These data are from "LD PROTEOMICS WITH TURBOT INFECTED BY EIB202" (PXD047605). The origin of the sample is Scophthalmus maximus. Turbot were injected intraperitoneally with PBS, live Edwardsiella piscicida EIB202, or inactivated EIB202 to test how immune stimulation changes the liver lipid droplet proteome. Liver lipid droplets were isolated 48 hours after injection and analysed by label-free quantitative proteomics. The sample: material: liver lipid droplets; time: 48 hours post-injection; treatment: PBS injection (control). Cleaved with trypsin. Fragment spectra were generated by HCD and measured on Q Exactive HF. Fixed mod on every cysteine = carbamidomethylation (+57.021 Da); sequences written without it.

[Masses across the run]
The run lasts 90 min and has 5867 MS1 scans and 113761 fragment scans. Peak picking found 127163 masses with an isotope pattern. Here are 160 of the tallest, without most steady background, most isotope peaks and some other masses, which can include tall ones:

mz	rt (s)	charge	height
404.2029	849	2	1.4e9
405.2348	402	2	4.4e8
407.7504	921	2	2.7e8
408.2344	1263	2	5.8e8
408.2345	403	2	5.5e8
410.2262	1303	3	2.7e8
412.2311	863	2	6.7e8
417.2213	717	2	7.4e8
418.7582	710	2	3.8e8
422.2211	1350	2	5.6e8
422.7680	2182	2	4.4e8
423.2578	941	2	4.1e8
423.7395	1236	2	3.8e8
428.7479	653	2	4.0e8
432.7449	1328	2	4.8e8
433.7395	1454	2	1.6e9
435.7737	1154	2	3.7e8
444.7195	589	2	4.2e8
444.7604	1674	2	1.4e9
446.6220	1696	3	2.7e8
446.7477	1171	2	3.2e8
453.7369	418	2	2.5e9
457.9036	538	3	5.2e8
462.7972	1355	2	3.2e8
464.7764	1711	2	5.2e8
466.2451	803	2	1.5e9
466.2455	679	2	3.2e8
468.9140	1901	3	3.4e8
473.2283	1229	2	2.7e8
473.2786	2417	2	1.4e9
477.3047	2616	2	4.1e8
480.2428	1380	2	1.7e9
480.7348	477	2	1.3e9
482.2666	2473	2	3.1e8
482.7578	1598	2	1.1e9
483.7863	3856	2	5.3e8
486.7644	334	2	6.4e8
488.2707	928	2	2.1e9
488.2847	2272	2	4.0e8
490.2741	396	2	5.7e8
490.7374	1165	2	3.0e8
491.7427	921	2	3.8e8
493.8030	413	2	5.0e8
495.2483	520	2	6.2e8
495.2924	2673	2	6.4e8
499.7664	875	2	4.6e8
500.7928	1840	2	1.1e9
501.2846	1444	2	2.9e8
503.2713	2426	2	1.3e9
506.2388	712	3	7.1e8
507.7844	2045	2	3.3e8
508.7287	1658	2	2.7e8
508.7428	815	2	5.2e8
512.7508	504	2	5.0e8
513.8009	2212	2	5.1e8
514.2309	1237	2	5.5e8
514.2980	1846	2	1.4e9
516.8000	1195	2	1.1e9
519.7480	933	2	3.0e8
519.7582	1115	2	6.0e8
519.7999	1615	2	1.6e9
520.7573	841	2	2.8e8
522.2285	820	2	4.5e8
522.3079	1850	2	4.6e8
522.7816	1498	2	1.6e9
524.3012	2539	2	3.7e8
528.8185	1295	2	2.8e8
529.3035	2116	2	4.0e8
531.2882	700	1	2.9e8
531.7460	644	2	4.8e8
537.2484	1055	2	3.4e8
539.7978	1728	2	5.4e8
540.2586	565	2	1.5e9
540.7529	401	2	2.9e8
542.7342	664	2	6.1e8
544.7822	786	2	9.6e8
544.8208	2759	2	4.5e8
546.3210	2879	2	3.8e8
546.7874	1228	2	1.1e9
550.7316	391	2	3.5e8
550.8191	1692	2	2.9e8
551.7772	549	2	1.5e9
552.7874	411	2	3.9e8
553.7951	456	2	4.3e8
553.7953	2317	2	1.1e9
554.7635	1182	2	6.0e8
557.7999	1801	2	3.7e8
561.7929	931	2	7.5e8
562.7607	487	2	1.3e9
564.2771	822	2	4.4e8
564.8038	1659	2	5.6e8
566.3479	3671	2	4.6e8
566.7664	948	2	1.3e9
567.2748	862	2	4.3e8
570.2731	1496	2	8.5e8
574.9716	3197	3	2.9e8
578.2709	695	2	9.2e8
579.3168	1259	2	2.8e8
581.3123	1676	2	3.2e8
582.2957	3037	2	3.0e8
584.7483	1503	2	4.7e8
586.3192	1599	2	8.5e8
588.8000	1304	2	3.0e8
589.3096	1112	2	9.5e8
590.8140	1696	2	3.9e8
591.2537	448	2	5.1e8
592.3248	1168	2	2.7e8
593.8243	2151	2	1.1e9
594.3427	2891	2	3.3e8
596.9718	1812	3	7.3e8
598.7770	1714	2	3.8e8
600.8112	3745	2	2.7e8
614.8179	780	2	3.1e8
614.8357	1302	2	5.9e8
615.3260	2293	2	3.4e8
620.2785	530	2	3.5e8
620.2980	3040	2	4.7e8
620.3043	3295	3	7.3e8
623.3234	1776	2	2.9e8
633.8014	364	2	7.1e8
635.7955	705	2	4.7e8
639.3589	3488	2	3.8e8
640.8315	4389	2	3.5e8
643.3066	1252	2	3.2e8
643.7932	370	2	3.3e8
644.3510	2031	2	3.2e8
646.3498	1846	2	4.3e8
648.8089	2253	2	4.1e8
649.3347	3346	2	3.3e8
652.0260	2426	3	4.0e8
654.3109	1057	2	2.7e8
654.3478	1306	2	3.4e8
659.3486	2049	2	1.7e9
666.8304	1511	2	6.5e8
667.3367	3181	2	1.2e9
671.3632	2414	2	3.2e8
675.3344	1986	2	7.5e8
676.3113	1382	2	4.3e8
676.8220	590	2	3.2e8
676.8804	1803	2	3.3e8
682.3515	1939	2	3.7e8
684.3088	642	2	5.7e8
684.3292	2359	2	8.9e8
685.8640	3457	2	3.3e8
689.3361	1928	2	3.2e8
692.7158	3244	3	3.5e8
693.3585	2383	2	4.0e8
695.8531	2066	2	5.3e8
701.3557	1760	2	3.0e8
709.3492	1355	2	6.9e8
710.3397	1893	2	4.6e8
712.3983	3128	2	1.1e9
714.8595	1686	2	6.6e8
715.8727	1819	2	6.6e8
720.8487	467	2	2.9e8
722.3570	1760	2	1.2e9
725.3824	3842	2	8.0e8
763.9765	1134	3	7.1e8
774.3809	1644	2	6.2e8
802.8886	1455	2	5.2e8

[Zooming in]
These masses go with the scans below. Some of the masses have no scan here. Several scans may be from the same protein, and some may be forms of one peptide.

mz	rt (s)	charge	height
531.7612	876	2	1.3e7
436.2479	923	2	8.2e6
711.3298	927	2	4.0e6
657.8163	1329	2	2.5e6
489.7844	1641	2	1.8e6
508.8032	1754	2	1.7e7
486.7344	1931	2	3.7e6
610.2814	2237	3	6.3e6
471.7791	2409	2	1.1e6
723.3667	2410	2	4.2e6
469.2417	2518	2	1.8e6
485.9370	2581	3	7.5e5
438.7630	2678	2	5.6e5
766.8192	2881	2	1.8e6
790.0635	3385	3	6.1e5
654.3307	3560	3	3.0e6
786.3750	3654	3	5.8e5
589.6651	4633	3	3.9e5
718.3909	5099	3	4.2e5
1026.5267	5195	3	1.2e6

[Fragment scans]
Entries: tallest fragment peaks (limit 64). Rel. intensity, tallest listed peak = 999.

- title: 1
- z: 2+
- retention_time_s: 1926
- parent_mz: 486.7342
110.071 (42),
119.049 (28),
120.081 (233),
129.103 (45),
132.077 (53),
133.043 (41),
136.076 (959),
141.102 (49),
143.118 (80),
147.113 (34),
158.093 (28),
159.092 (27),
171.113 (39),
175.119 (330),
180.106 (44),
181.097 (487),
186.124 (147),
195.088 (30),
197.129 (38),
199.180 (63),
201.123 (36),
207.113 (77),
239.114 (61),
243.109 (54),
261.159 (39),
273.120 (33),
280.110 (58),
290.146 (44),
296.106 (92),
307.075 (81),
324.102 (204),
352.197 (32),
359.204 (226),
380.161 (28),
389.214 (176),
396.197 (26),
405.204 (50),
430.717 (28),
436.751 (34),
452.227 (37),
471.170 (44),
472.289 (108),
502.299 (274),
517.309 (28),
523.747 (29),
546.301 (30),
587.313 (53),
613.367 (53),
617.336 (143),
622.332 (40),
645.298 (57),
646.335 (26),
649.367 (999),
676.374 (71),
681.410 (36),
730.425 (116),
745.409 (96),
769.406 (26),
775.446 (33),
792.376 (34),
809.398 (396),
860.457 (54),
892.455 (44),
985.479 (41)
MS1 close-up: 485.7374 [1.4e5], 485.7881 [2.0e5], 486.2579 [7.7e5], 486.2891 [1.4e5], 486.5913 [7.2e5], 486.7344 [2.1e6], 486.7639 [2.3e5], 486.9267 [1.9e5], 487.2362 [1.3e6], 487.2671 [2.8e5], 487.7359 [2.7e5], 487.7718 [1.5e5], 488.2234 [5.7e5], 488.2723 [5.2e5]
Fragment ions:
y5+ 649.367
Imm-Y 136.076
y6+ 809.398
y1+ 175.119
y4+ 502.299
Imm-F 120.081
b2+ 324.102
y3+ 389.214
a2+ 296.106
y6++ 405.204
b3+ 471.170
y2+ 290.146
Imm-C(cam) 133.043
internal FL 261.159
y6-NH3+ 792.376
y2-NH3+ 273.120
y1-NH3+ 158.093
y6-H2O++ 396.197
Proposed peptide: YCFLVDR, probability 99%
Protein: BAR/IMD domain-containing adapter protein 2 (F2P81_015059, A0A6A4SJP6)

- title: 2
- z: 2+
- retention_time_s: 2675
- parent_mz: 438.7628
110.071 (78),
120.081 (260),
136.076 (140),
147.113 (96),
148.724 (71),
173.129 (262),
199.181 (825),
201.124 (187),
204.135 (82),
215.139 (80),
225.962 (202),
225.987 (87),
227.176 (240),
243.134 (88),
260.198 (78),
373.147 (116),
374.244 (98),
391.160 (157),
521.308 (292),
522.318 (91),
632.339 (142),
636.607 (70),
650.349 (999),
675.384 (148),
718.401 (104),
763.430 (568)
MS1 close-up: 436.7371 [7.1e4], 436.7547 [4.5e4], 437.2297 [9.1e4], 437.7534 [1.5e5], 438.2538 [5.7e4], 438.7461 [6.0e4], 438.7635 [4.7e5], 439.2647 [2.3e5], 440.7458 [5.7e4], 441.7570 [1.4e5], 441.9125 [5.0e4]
Fragment ions:
y5+ 650.349
a2+ 199.181
y6+ 763.430
y4+ 521.308
Imm-F 120.081
b2+ 227.176
internal EFN 391.160
y5-H2O+ 632.339
y3+ 374.244
y1+ 147.113
internal LE 243.134
internal LE-CO 215.139
y2+ 260.198
Proposed peptide: LLEFNLK, probability 98%
Protein: Phenylalanine--tRNA ligase, mitochondrial (fars2, A0A8D3AE98)

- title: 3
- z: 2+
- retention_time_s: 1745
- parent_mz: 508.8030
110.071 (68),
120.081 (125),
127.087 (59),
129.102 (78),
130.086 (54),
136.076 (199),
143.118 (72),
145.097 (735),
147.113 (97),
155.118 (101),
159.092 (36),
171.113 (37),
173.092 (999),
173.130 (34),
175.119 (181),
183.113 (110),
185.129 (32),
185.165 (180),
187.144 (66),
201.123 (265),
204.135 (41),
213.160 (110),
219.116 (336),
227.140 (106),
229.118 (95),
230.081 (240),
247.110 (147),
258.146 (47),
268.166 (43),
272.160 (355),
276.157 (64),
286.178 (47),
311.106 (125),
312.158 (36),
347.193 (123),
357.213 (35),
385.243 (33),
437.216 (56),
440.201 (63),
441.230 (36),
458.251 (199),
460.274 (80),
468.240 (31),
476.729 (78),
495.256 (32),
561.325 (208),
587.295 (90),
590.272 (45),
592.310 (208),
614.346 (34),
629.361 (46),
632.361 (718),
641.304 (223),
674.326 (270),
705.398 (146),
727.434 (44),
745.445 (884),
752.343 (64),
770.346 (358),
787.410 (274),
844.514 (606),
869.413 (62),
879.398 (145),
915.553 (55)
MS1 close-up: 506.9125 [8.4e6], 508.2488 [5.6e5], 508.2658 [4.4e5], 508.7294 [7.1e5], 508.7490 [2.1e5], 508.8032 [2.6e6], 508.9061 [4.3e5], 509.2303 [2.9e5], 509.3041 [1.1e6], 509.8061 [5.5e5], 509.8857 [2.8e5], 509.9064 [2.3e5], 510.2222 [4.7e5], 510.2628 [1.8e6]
Fragment ions:
b2+ 173.092
y7+ 745.445
a2+ 145.097
y6+ 632.361
y8+ 844.514
b3+ 272.160
y5+ 561.325
internal VL-CO 185.165
y3+ 347.193
internal VL 213.160
y1+ 147.113
y4+ 460.274
y1-H2O+ 129.102
internal AV-CO 143.118
y2+ 276.157
y9+ 915.553
y1-NH3+ 130.086
y2-H2O+ 258.146
internal LAT 286.178
y7-H2O+ 727.434
internal LAT-H2O 268.166
internal AV 171.113
internal ATLA 357.213
y6-H2O+ 614.346
b4+ 385.243
internal LA 185.129
Proposed peptide: TAVLATLAEK, probability 99%
Protein: Alanine aminotransferase 1 (GPT, A0A8D3CWD9)
Looks chimeric with: M(ox)VEGFFDR [z=2] - y1+ 175.119, b2+ 247.110, y3+ 437.216, y5+ 641.304, y6+ 770.346, y7+ 869.413

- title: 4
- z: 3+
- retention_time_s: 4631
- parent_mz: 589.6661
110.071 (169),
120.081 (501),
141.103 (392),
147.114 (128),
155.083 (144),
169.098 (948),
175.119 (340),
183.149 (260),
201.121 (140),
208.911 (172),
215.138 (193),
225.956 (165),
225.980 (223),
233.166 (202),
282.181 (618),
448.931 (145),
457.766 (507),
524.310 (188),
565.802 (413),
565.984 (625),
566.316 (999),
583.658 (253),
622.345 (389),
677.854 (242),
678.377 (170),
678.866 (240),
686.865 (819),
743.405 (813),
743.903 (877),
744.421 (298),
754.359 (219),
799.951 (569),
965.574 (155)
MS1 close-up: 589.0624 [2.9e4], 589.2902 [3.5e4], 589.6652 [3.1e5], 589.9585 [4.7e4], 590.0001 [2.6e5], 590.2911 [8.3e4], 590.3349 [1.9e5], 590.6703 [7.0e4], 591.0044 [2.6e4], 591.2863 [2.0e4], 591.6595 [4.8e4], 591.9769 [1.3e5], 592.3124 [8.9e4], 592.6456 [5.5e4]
Fragment ions: no assignments
Proposed peptide: no reliable match

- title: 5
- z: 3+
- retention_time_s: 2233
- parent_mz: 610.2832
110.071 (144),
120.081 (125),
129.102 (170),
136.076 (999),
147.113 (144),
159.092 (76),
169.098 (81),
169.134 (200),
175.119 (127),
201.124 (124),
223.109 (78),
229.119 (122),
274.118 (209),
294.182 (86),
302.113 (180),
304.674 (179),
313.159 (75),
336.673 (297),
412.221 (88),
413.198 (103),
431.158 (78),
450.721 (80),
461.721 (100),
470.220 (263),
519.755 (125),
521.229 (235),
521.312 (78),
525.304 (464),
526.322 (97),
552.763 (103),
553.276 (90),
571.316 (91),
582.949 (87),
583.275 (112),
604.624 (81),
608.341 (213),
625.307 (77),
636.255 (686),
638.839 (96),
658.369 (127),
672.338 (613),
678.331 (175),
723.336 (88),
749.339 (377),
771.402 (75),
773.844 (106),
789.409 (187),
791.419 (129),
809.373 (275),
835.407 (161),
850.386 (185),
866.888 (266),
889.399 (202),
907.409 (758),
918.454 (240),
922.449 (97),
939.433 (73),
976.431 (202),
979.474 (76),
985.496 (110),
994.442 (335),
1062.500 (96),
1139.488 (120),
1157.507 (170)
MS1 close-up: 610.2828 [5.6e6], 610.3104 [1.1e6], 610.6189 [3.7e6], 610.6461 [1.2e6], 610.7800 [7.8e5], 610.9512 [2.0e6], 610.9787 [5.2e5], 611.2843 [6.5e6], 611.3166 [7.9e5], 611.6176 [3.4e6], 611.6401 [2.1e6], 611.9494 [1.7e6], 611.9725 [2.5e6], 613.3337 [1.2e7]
Fragment ions:
Imm-Y 136.076
y8+ 907.409
b5+ 672.338
y9+ 994.442
b5++ 336.673
y8-H2O+ 889.399
y9-H2O+ 976.431
y1-H2O+ 129.102
y10+ 1157.507
b6+ 835.407
y1+ 147.113
y10-H2O+ 1139.488
b7++ 461.721
b7+ 922.449
Imm-W 159.092
Proposed peptide: KEDWIYSDMDPSKSK, probability 90%
Protein: AKNA domain-containing protein (LOC118310717, A0A8D3CZJ9)
Looks chimeric with: DWEMHVQFK [z=2] - y2+ 294.182, b2+ 302.113, b3+ 431.158, y4+ 521.312, y5+ 658.369, y6+ 789.409, y7+ 918.454

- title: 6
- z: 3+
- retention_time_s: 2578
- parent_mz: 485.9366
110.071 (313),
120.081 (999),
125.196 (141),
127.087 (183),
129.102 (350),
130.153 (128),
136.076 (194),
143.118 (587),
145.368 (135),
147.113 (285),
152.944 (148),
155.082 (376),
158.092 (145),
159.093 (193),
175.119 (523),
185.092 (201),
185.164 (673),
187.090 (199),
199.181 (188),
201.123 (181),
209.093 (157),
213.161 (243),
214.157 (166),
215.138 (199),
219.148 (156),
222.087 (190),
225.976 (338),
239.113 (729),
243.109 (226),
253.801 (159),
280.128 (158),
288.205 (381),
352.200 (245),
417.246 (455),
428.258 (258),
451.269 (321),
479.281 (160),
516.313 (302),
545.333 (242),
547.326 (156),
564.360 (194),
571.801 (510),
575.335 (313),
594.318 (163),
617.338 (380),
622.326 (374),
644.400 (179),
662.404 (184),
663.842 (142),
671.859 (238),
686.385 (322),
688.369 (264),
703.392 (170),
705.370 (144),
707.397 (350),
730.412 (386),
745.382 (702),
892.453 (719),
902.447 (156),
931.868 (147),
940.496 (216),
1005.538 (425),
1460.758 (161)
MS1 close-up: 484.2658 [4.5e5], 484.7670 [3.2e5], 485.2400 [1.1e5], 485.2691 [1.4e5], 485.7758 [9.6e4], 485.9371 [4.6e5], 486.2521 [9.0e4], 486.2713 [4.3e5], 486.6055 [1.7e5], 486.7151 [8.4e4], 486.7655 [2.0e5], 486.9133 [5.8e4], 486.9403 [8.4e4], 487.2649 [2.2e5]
Fragment ions:
Imm-F 120.081
internal TH 239.113
y8+ 892.453
y7+ 745.382
a2+ 185.164
y1+ 175.119
y10++ 571.801
y3+ 417.246
y9+ 1005.538
y2+ 288.205
y11++ 622.326
b4+ 451.269
Imm-H 110.071
y4+ 516.313
y6+ 688.369
internal THL 352.200
b2+ 213.161
y12++ 671.859
b9+ 940.496
b5+ 564.360
internal VT 201.123
y1-NH3+ 158.092
Proposed peptide: LVTHLFGGDVEIR, probability 99%
Protein: Phenylalanine--tRNA ligase, mitochondrial (fars2, A0A8D3AE98)

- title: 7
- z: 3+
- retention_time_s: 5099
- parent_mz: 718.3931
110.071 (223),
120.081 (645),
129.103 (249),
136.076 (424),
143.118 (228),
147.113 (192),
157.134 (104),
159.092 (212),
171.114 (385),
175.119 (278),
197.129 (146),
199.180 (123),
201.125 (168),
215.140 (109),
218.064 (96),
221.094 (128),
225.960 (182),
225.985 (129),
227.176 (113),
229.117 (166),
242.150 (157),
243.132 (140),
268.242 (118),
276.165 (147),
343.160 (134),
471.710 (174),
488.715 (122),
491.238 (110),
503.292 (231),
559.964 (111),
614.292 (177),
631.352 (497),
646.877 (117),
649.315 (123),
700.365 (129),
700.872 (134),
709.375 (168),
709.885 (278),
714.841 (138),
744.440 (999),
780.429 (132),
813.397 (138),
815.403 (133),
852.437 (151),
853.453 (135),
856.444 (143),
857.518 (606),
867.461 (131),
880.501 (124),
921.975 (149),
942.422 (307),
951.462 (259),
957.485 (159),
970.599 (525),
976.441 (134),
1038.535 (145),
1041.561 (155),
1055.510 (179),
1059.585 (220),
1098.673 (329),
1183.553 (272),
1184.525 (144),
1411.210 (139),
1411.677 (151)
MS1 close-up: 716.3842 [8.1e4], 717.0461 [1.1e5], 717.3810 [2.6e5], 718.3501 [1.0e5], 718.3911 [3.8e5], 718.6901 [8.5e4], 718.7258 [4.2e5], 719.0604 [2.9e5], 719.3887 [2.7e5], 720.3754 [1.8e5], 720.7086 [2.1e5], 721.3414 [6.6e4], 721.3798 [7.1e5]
Fragment ions:
y6+ 744.440
y7+ 857.518
y8+ 970.599
y5+ 631.352
b2+ 171.114
y9+ 1098.673
b10+ 942.422
y1+ 175.119
b12+ 1183.553
y4+ 503.292
a2+ 143.118
b11+ 1055.510
y2+ 276.165
Proposed peptide: VAEDGAAAQELQLLLQNLTR, probability 99%
Protein: Putative nuclear anchorage protein 1-like (SMAX5B_013764, A0A2U9BBJ1)

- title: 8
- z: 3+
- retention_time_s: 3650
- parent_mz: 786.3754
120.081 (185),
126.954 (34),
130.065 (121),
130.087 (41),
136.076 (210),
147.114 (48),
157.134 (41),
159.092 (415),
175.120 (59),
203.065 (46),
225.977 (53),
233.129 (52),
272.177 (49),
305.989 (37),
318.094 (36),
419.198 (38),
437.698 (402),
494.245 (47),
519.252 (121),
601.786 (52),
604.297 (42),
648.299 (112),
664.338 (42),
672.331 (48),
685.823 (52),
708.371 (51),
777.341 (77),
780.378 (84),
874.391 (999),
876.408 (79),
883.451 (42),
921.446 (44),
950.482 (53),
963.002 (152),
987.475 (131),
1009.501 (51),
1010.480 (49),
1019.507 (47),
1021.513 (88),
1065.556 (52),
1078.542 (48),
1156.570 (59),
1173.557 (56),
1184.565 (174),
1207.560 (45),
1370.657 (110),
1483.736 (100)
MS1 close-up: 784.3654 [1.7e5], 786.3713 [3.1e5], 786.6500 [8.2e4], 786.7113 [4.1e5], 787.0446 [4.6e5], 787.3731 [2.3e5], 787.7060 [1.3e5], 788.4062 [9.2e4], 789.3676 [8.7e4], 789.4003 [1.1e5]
Fragment ions:
y8+ 874.391
Imm-W 159.092
y8++ 437.698
Imm-Y 136.076
Imm-F 120.081
b10+ 1184.565
y9+ 987.475
y5+ 519.252
y6+ 648.299
b11+ 1370.657
b12+ 1483.736
precursor-H2O+++ 780.378
y7+ 777.341
y1+ 175.120
y10+ 1173.557
b8+ 950.482
b11++ 685.823
a2+ 233.129
b9-H2O+ 1019.507
y9++ 494.245
b7++ 419.198
Proposed peptide: YPPLHNDISFWLPEESEAGR, probability 90%
Protein: Phenylalanine--tRNA ligase, mitochondrial (fars2, A0A8D3AE98)

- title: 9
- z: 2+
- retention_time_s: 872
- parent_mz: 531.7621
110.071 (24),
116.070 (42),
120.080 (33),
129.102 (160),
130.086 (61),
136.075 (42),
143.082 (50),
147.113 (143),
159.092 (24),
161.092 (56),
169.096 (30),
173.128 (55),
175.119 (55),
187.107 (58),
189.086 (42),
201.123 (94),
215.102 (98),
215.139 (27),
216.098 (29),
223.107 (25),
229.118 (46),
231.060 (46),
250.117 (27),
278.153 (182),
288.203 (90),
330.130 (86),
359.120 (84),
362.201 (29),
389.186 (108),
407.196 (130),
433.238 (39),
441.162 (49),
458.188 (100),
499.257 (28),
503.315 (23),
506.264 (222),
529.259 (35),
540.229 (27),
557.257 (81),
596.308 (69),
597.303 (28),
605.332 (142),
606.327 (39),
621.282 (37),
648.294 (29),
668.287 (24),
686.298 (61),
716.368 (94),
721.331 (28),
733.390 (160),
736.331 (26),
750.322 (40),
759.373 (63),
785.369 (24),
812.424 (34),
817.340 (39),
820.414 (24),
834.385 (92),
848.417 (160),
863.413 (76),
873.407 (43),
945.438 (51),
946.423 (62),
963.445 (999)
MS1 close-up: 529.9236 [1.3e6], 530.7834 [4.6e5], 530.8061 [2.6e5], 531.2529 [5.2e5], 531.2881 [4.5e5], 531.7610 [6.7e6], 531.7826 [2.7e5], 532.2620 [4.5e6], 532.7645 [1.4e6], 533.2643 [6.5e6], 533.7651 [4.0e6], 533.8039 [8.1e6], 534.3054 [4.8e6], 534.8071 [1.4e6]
Fragment ions:
y4+ 506.264
y2+ 278.153
y1-H2O+ 129.102
y1+ 147.113
y6-H2O+ 716.368
b6+ 557.257
y1-NH3+ 130.086
b7+ 686.298
a6+ 529.259
b7-H2O+ 668.287
b8+ 785.369
Proposed peptide: SGPSLDEVMK, probability 80%; or something else, probability 20%
Protein: Leucine rich repeat containing 4.1 (lrrc4.1, A0A8D2ZJI4), if the peptide is right

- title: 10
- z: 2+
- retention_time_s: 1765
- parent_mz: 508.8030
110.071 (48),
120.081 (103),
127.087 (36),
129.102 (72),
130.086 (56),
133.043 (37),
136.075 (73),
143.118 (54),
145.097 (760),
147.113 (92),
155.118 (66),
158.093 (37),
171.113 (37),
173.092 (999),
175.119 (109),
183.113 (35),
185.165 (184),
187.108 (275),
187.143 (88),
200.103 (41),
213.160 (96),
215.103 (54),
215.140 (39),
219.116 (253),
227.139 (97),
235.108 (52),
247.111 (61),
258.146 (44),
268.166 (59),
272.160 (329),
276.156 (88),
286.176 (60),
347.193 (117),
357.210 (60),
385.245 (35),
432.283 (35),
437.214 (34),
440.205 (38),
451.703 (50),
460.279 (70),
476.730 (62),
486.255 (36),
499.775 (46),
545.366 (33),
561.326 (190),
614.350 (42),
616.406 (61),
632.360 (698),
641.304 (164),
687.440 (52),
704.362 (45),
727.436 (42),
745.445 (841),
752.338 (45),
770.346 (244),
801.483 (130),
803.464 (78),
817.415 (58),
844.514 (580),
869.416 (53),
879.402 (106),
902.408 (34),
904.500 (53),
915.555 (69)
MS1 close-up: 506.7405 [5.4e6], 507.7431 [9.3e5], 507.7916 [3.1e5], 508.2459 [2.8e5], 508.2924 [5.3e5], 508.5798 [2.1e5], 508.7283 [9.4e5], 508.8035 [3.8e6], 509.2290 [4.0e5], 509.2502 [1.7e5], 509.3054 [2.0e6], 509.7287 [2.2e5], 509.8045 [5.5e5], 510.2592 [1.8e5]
The same precursor as scan 3 and at about the same time. The peaks in common include that scan's y2+, y3+, y4+, y5+, y6+, y7+, y8+ and y9+.
Fragment ions:
b2+ 173.092
y7+ 745.445
a2+ 145.097
y6+ 632.360
y8+ 844.514
b3+ 272.160
y5+ 561.326
internal VL-CO 185.165
y3+ 347.193
internal VL 213.160
y1+ 147.113
y2+ 276.156
internal TL-CO 187.143
y1-H2O+ 129.102
y4+ 460.279
y9+ 915.555
internal LAT 286.176
internal LAT-H2O 268.166
y1-NH3+ 130.086
internal AV-CO 143.118
y2-H2O+ 258.146
y6-H2O+ 614.350
y7-H2O+ 727.436
internal TL 215.140
internal AV 171.113
b4+ 385.245
Proposed peptide: TAVLATLAEK, probability 99%
Protein: Alanine aminotransferase 1 (GPT, A0A8D3CWD9)
Looks chimeric with: M(ox)VEGFFDR [z=2] - y1+ 175.119, b2+ 247.111, y3+ 437.214, y5+ 641.304, y6+ 770.346, y7+ 869.416

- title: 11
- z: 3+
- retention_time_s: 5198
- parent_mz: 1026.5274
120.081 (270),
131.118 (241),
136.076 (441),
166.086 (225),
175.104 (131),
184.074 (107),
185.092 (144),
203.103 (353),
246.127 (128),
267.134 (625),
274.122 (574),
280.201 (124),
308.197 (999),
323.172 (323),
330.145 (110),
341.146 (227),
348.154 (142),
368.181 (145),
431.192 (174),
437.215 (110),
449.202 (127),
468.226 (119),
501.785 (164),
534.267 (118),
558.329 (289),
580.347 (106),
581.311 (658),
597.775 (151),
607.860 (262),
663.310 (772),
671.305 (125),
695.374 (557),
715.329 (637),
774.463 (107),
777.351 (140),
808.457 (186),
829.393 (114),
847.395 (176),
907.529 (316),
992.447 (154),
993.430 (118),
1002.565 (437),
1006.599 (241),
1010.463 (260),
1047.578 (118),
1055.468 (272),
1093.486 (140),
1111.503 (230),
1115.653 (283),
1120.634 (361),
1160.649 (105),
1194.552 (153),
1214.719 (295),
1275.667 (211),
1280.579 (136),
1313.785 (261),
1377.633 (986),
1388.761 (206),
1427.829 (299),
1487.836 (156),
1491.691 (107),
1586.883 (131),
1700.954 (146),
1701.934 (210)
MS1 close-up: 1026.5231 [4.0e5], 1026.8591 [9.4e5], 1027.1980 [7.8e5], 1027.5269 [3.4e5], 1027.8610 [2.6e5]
Fragment ions:
internal PPI 308.197
y12+ 1377.633
internal PPQPNE 663.310
b5+ 581.311
y6+ 715.329
y2+ 267.134
b2+ 274.122
Imm-Y 136.076
internal PPQ 323.172
y9+ 1055.468
Imm-F 120.081
internal PNE 341.146
y1+ 166.086
b12+ 1275.667
b13+ 1388.761
b14+ 1487.836
b16+ 1700.954
y3+ 368.181
internal PSY 348.154
y11+ 1280.579
a2+ 246.127
internal PSYT 449.202
b4+ 468.226
internal PPQPN 534.267
internal NPPQ 437.215
internal PSY-H2O 330.145
internal PGQALL 580.347
b11+ 1160.649
Proposed peptide: LCPPIPGQALLDLVVNPPQPNEPSYTTF, probability 99%
Protein: Alanine aminotransferase 1 (GPT, A0A8D3CWD9)

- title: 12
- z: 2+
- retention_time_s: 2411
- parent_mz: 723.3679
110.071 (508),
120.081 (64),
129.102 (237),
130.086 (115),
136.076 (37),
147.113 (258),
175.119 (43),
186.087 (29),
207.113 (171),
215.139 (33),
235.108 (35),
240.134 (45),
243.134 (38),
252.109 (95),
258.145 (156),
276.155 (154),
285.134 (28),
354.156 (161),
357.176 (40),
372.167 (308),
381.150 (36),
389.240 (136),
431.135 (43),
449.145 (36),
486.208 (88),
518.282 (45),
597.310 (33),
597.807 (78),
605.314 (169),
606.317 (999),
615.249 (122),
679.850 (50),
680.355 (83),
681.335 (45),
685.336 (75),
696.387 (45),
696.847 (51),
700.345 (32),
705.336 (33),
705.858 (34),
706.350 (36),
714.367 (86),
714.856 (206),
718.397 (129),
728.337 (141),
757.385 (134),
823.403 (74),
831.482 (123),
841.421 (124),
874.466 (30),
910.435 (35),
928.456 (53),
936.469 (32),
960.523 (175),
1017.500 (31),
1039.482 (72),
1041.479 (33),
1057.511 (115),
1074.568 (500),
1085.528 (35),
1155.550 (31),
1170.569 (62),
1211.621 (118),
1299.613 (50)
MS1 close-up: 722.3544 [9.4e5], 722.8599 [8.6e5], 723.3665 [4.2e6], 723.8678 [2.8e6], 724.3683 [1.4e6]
Fragment ions:
y10++ 606.317
Imm-H 110.071
y9+ 1074.568
b3+ 372.167
y1+ 147.113
y1-H2O+ 129.102
precursor-NH3++ 714.856
y8+ 960.523
a2+ 207.113
y5+ 605.314
b3-H2O+ 354.156
y2-H2O+ 258.145
y2+ 276.155
b6+ 728.337
y3+ 389.240
y6+ 718.397
b7+ 841.421
y7+ 831.482
b5+ 615.249
y10+ 1211.621
y1-NH3+ 130.086
internal HN 252.109
b4+ 486.208
precursor-H2O++ 714.367
y10-NH3++ 597.807
b7-H2O+ 823.403
b9-H2O+ 1039.482
Imm-F 120.081
b10+ 1170.569
b8+ 928.456
y11++ 679.850
b11+ 1299.613
y4+ 518.282
internal NEL 357.176
internal EL 243.134
internal HNE 381.150
b8-H2O+ 910.435
b2+ 235.108
internal EL-CO 215.139
y10-H2O++ 597.310
a6+ 700.345
internal FH 285.134
Proposed peptide: SFHNELLSELEK, probability 99%
Protein: BAR/IMD domain-containing adapter protein 2 (F2P81_015059, A0A6A4SJP6)

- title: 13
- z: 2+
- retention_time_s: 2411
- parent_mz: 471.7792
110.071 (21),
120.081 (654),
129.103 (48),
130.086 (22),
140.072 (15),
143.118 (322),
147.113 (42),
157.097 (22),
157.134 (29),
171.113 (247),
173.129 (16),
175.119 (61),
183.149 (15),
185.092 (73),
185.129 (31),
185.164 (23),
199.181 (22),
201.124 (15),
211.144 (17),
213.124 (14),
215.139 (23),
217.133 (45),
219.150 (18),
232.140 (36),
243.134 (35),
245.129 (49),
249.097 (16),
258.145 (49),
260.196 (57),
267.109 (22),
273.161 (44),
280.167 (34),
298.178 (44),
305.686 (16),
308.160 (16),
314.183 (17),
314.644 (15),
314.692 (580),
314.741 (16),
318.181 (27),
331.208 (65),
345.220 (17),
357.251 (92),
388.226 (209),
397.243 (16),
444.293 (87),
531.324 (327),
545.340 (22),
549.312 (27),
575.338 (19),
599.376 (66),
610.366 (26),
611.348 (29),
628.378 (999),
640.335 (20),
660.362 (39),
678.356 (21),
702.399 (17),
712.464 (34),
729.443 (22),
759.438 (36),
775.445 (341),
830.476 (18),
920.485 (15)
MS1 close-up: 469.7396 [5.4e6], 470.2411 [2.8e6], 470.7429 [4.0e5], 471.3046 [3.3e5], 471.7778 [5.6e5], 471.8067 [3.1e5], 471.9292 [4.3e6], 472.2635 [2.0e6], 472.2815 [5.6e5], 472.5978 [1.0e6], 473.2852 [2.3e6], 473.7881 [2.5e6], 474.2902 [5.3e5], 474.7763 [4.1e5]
Fragment ions: no assignments
Proposed peptide: unidentified

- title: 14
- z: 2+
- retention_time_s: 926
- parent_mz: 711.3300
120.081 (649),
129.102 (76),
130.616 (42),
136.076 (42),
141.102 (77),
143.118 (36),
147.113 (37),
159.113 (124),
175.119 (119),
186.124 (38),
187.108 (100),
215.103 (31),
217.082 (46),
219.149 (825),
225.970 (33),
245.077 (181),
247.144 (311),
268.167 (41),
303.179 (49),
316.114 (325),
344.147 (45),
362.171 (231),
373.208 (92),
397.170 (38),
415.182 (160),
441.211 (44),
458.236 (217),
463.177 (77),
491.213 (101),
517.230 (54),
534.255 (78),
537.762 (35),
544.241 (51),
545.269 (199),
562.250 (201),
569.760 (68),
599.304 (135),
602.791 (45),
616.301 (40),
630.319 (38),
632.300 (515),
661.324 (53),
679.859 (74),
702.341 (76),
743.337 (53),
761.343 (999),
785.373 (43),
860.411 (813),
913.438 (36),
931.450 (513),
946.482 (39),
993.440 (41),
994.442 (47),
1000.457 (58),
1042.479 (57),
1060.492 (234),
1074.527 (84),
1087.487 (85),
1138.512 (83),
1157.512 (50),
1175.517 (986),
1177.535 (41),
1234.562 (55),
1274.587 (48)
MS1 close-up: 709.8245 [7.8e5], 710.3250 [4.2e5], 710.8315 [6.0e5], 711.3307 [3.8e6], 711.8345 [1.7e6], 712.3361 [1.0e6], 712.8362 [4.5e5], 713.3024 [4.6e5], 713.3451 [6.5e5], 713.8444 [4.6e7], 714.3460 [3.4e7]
Fragment ions:
y7+ 761.343
y11+ 1175.517
a2+ 219.149
y8+ 860.411
Imm-F 120.081
y6+ 632.300
y9+ 931.450
internal DEA 316.114
b2+ 247.144
y10+ 1060.492
b3+ 362.171
y4+ 458.236
b5+ 562.250
y5+ 545.269
internal DE 245.077
internal VDEA 415.182
y1+ 175.119
b4+ 491.213
a5+ 534.255
y10-H2O+ 1042.479
b6+ 661.324
y7-H2O+ 743.337
b5-H2O+ 544.241
y11-H2O+ 1157.512
y12+ 1274.587
internal ES 217.082
internal VDE 344.147
y4-NH3+ 441.211
y9-H2O+ 913.438
internal VD 215.103
Proposed peptide: FVDEAVESSPGER, probability 99%
Protein: Solute carrier family 35 member F6 (SMAX5B_019639, A0A2U9CUB5)
Looks chimeric with: SVFSSQADPEPEK [z=2] - y1+ 147.113, b2+ 187.108, y3+ 373.208, y5+ 599.304, y7+ 785.373, y9+ 1000.457, y10+ 1087.487, y11+ 1234.562

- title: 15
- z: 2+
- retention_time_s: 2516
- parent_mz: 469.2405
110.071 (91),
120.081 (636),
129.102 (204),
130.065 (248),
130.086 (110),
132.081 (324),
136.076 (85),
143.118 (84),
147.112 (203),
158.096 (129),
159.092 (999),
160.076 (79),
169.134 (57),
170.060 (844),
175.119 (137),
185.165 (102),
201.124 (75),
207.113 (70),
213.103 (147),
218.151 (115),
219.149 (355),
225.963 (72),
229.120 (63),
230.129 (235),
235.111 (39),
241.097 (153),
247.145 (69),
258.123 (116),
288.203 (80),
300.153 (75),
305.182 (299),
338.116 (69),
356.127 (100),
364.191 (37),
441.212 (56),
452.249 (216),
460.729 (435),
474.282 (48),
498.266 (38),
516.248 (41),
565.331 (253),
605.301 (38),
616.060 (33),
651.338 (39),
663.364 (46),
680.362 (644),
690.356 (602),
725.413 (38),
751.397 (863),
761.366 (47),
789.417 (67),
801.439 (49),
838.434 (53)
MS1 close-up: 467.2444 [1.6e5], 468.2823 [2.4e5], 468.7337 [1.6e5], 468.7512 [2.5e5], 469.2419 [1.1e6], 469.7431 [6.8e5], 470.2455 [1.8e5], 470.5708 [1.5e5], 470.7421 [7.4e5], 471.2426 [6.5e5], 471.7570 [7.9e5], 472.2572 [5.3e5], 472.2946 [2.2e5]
Fragment ions:
Imm-W 159.092
y7+ 751.397
y6+ 680.362
Imm-F 120.081
precursor-NH3++ 460.729
y3+ 305.182
y5+ 565.331
a2+ 230.129
y4+ 452.249
y1-H2O+ 129.102
y1+ 147.112
b2+ 258.123
y2+ 218.151
y1-NH3+ 130.086
y2-NH3+ 201.124
internal ADL 300.153
internal DL 229.120
Proposed peptide: WADLFSAK, probability 99%
Protein: Solute carrier family 35 member F6 (SMAX5B_019639, A0A2U9CUB5)

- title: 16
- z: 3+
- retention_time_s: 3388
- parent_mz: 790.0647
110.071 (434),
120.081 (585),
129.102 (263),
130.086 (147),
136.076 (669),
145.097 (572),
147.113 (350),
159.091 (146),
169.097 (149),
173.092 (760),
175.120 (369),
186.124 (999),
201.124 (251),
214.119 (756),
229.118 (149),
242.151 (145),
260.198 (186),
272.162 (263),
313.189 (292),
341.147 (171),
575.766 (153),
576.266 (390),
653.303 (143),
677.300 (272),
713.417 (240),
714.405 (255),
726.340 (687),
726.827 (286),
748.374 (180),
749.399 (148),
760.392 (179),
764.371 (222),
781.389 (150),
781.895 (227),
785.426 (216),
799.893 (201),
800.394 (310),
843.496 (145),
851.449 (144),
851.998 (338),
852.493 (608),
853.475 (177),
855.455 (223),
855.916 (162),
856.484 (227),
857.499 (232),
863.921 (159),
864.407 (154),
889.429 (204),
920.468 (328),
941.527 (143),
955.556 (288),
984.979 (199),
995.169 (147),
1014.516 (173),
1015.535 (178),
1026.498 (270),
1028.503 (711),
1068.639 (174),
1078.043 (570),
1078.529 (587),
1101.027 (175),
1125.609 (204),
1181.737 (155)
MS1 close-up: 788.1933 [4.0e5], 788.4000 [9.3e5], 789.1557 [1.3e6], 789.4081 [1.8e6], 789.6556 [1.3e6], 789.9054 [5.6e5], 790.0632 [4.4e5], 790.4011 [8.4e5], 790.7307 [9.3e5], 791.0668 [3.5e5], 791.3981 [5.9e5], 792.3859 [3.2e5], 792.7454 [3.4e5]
Fragment ions:
a2+ 186.124
b2+ 214.119
y18++ 1028.503
y19++ 1078.043
Imm-H 110.071
y1+ 175.120
y16++ 920.468
y14++ isotope 800.394
b3+ 313.189
y8+ 1026.498
y13++ 764.371
y7+ 889.429
y14++ 799.893
y17++ 984.979
y6+ 760.392
y15++ 863.921
Proposed peptide: NVVSELQATAESLHEEQSQLR, probability 99%
Protein: Putative nuclear anchorage protein 1-like (SMAX5B_013764, A0A2U9BBJ1)

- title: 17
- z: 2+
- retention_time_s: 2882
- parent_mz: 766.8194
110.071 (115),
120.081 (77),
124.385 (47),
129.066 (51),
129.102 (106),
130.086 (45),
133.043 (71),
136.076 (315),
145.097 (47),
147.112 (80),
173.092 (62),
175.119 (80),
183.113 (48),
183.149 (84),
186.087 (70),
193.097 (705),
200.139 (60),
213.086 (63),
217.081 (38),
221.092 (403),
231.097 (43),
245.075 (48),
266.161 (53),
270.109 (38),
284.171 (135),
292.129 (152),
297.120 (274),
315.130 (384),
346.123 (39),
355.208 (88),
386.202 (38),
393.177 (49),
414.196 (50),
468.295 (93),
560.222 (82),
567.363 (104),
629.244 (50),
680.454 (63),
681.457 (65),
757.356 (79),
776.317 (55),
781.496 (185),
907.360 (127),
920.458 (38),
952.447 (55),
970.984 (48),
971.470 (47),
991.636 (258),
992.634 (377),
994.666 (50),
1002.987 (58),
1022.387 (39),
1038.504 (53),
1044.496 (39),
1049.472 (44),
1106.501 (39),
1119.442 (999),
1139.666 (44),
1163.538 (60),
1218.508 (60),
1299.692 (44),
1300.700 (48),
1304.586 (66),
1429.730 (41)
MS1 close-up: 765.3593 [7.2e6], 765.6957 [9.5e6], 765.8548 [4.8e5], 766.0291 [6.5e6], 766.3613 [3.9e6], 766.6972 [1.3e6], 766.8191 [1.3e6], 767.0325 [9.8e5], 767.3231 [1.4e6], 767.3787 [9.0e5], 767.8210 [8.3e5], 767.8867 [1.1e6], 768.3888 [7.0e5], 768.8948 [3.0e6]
Fragment ions:
y8+ 1119.442
b3+ 315.130
Imm-Y 136.076
b3-H2O+ 297.120
y6+ 907.360
y8++ 560.222
y1+ 175.119
Imm-F 120.081
Imm-C(cam) 133.043
y9+ 1218.508
y5+ 776.317
y4+ 629.244
b4+ 414.196
y7+ 1022.387
a4+ 386.202
Proposed peptide: EGQVPDMFYCMR, probability 99%
Protein: Alanine aminotransferase 1 (GPT, A0A8D3CWD9)

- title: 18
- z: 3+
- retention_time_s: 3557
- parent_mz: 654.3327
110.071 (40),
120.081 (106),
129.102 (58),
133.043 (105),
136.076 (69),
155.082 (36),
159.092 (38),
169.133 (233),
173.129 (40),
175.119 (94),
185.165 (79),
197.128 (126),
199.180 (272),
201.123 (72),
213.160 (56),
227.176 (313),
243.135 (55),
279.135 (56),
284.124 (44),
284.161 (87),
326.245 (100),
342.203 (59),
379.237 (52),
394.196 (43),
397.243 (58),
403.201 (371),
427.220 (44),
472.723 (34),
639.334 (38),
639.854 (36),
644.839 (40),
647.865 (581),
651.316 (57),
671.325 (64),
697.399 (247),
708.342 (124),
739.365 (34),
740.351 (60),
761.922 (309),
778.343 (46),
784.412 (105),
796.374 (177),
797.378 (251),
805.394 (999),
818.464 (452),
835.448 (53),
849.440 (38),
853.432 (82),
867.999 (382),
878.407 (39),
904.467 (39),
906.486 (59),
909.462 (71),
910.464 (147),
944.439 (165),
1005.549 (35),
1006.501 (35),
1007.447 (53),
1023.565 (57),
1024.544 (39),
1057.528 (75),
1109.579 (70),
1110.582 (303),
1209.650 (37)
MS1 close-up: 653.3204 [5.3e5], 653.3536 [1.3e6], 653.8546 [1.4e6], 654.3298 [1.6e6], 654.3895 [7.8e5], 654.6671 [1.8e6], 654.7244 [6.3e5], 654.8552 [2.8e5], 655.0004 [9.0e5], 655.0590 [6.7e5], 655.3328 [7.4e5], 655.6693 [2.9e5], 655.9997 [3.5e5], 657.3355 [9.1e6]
Fragment ions:
y8+ 805.394
y8++ 403.201
b2+ 227.176
a2+ 199.180
b8+ 944.439
y7+ 708.342
Imm-F 120.081
Imm-C(cam) 133.043
b7+ 784.412
y1+ 175.119
b9+ 1057.528
b6+ 671.325
y6+ 651.316
y8-H2O++ 394.196
y9+ 904.467
Proposed peptide: LLEEEGICLVPGSGFGQR, probability 99%
Protein: Alanine aminotransferase 1 (GPT, A0A8D3CWD9)

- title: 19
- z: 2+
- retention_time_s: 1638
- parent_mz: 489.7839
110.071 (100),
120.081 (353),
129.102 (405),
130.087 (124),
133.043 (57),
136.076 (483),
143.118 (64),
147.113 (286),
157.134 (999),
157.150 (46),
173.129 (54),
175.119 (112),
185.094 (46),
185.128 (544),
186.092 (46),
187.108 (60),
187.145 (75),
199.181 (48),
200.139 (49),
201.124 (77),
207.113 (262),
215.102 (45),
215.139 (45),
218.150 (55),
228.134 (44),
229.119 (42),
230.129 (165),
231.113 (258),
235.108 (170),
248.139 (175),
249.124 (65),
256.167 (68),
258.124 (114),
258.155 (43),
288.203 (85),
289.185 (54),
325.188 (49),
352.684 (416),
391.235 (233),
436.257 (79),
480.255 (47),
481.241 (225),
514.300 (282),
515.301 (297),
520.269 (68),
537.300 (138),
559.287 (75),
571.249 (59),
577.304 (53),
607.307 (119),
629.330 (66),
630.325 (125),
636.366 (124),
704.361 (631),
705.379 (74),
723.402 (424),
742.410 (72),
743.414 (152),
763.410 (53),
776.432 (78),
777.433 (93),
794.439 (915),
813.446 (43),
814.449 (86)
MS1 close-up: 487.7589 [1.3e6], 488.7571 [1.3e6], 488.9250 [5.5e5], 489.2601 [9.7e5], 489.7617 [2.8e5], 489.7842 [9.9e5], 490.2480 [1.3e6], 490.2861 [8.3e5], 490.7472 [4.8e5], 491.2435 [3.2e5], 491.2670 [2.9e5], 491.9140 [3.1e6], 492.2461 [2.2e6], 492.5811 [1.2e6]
Fragment ions:
a2+ 157.134
y8+ 794.439
b2+ 185.128
y7+ 723.402
y1-H2O+ 129.102
Imm-F 120.081
y1+ 147.113
internal TF-H2O 231.113
b8-H2O+ 743.414
y5+ 537.300
y6+ 636.366
y1-NH3+ 130.087
b9-H2O+ 814.449
y4+ 436.257
y8-H2O+ 776.432
y2-NH3+ 201.124
y5-NH3+ 520.269
b3+ 256.167
internal TF 249.124
internal SV 187.108
y2+ 218.150
y3+ 289.185
b4-H2O+ 325.188
y2-H2O+ 200.139
Proposed peptide: ALASVTFAAK, probability 99%
Protein: BAR/IMD domain-containing adapter protein 2 (F2P81_015059, A0A6A4SJP6)

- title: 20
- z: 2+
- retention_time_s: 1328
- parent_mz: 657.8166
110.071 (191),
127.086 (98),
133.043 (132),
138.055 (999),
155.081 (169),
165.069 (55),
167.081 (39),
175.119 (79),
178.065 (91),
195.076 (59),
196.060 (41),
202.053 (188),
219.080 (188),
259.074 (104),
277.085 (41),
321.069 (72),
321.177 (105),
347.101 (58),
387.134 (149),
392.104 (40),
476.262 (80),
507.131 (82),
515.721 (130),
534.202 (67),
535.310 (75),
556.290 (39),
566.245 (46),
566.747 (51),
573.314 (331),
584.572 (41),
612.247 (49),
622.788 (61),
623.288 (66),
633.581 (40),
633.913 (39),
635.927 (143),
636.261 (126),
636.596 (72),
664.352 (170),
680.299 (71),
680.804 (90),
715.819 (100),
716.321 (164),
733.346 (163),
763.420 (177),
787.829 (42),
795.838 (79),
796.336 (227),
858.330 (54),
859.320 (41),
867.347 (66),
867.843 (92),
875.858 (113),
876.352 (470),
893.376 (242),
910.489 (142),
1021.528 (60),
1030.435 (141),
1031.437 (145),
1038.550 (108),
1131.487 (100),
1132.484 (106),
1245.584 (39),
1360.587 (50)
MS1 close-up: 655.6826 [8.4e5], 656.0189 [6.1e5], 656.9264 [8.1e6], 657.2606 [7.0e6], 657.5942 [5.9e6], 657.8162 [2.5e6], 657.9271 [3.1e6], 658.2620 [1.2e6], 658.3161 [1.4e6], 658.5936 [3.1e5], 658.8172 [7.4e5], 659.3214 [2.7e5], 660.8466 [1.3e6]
Fragment ions:
y7+ 763.420
y6+ 664.352
b6-CH4SO+ 716.321
b3-H2O+ 387.134
y8+ 910.489
y9+ 1038.550
y3+ 321.177
b2-H2O+ 259.074
y5+ 535.310
b4-H2O+ 534.202
y9-NH3+ 1021.528
b2+ 277.085
Proposed peptide: EM(ox)QFVETISSK, probability 99%
Protein: BAR/IMD domain-containing adapter protein 2 (F2P81_015059, A0A6A4SJP6)
Looks chimeric with: AM(ox)CCADLTHCCPPGFR [z=3] - y1+ 175.119, b2+ 219.080, y4+ 476.262, y5+ 573.314, y6+ 733.346, y7+ 893.376, y8+ 1030.435, y9+ 1131.487

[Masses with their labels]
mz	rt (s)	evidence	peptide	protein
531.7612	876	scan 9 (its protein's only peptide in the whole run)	SGPSLDEVMK (uncertain)	lrrc4.1, if the peptide is right (rests on one peptide)
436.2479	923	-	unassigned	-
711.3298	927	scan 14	FVDEAVESSPGER	Solute carrier family 35 member F6 (A0A2U9CUB5)
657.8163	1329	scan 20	EM(ox)QFVETISSK	BAR/IMD domain-containing adapter protein 2 (A0A6A4SJP6)
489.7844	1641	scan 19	ALASVTFAAK	BAR/IMD domain-containing adapter protein 2 (A0A6A4SJP6)
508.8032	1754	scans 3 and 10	TAVLATLAEK	GPT
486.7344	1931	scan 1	YCFLVDR	BAR/IMD domain-containing adapter protein 2 (A0A6A4SJP6)
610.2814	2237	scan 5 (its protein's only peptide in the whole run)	KEDWIYSDMDPSKSK	AKNA domain-containing protein (A0A8D3CZJ9) (rests on one peptide)
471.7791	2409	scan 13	unassigned	-
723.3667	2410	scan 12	SFHNELLSELEK	BAR/IMD domain-containing adapter protein 2 (A0A6A4SJP6)
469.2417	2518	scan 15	WADLFSAK	Solute carrier family 35 member F6 (A0A2U9CUB5)
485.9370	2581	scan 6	LVTHLFGGDVEIR	fars2
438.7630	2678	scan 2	LLEFNLK	fars2
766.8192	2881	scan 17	EGQVPDMFYCMR	GPT
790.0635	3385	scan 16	NVVSELQATAESLHEEQSQLR	Putative nuclear anchorage protein 1-like (A0A2U9BBJ1)
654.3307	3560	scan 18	LLEEEGICLVPGSGFGQR	GPT
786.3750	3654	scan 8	YPPLHNDISFWLPEESEAGR	fars2
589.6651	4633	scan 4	unassigned	-
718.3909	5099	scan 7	VAEDGAAAQELQLLLQNLTR	Putative nuclear anchorage protein 1-like (A0A2U9BBJ1)
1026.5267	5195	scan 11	LCPPIPGQALLDLVVNPPQPNEPSYTTF	GPT

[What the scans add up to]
- Scans 1, 12, 19 and 20: 4 peptides of BAR/IMD domain-containing adapter protein 2 (F2P81_015059, A0A6A4SJP6). These scans cover residues 143-152, 198-209, 263-273 and 296-302 of its 651 residues.
- Scans 2, 6 and 8: 3 peptides of Phenylalanine--tRNA ligase, mitochondrial (fars2, A0A8D3AE98). These scans cover residues 249-255, 261-273 and 371-390 of its 468 residues.
- Scans 3, 10, 11, 17 and 18: 4 peptides of Alanine aminotransferase 1 (GPT, A0A8D3CWD9). These scans cover residues 413-440, 445-454 and 496-525 of its 561 residues.
- Scans 7 and 16: 2 peptides of Putative nuclear anchorage protein 1-like (SMAX5B_013764, A0A2U9BBJ1). These scans cover residues 204-223 and 1330-1350 of its 4790 residues.
- Scans 14 and 15: 2 peptides of Solute carrier family 35 member F6 (SMAX5B_019639, A0A2U9CUB5). These scans cover residues 46-53 and 370-382 of its 397 residues.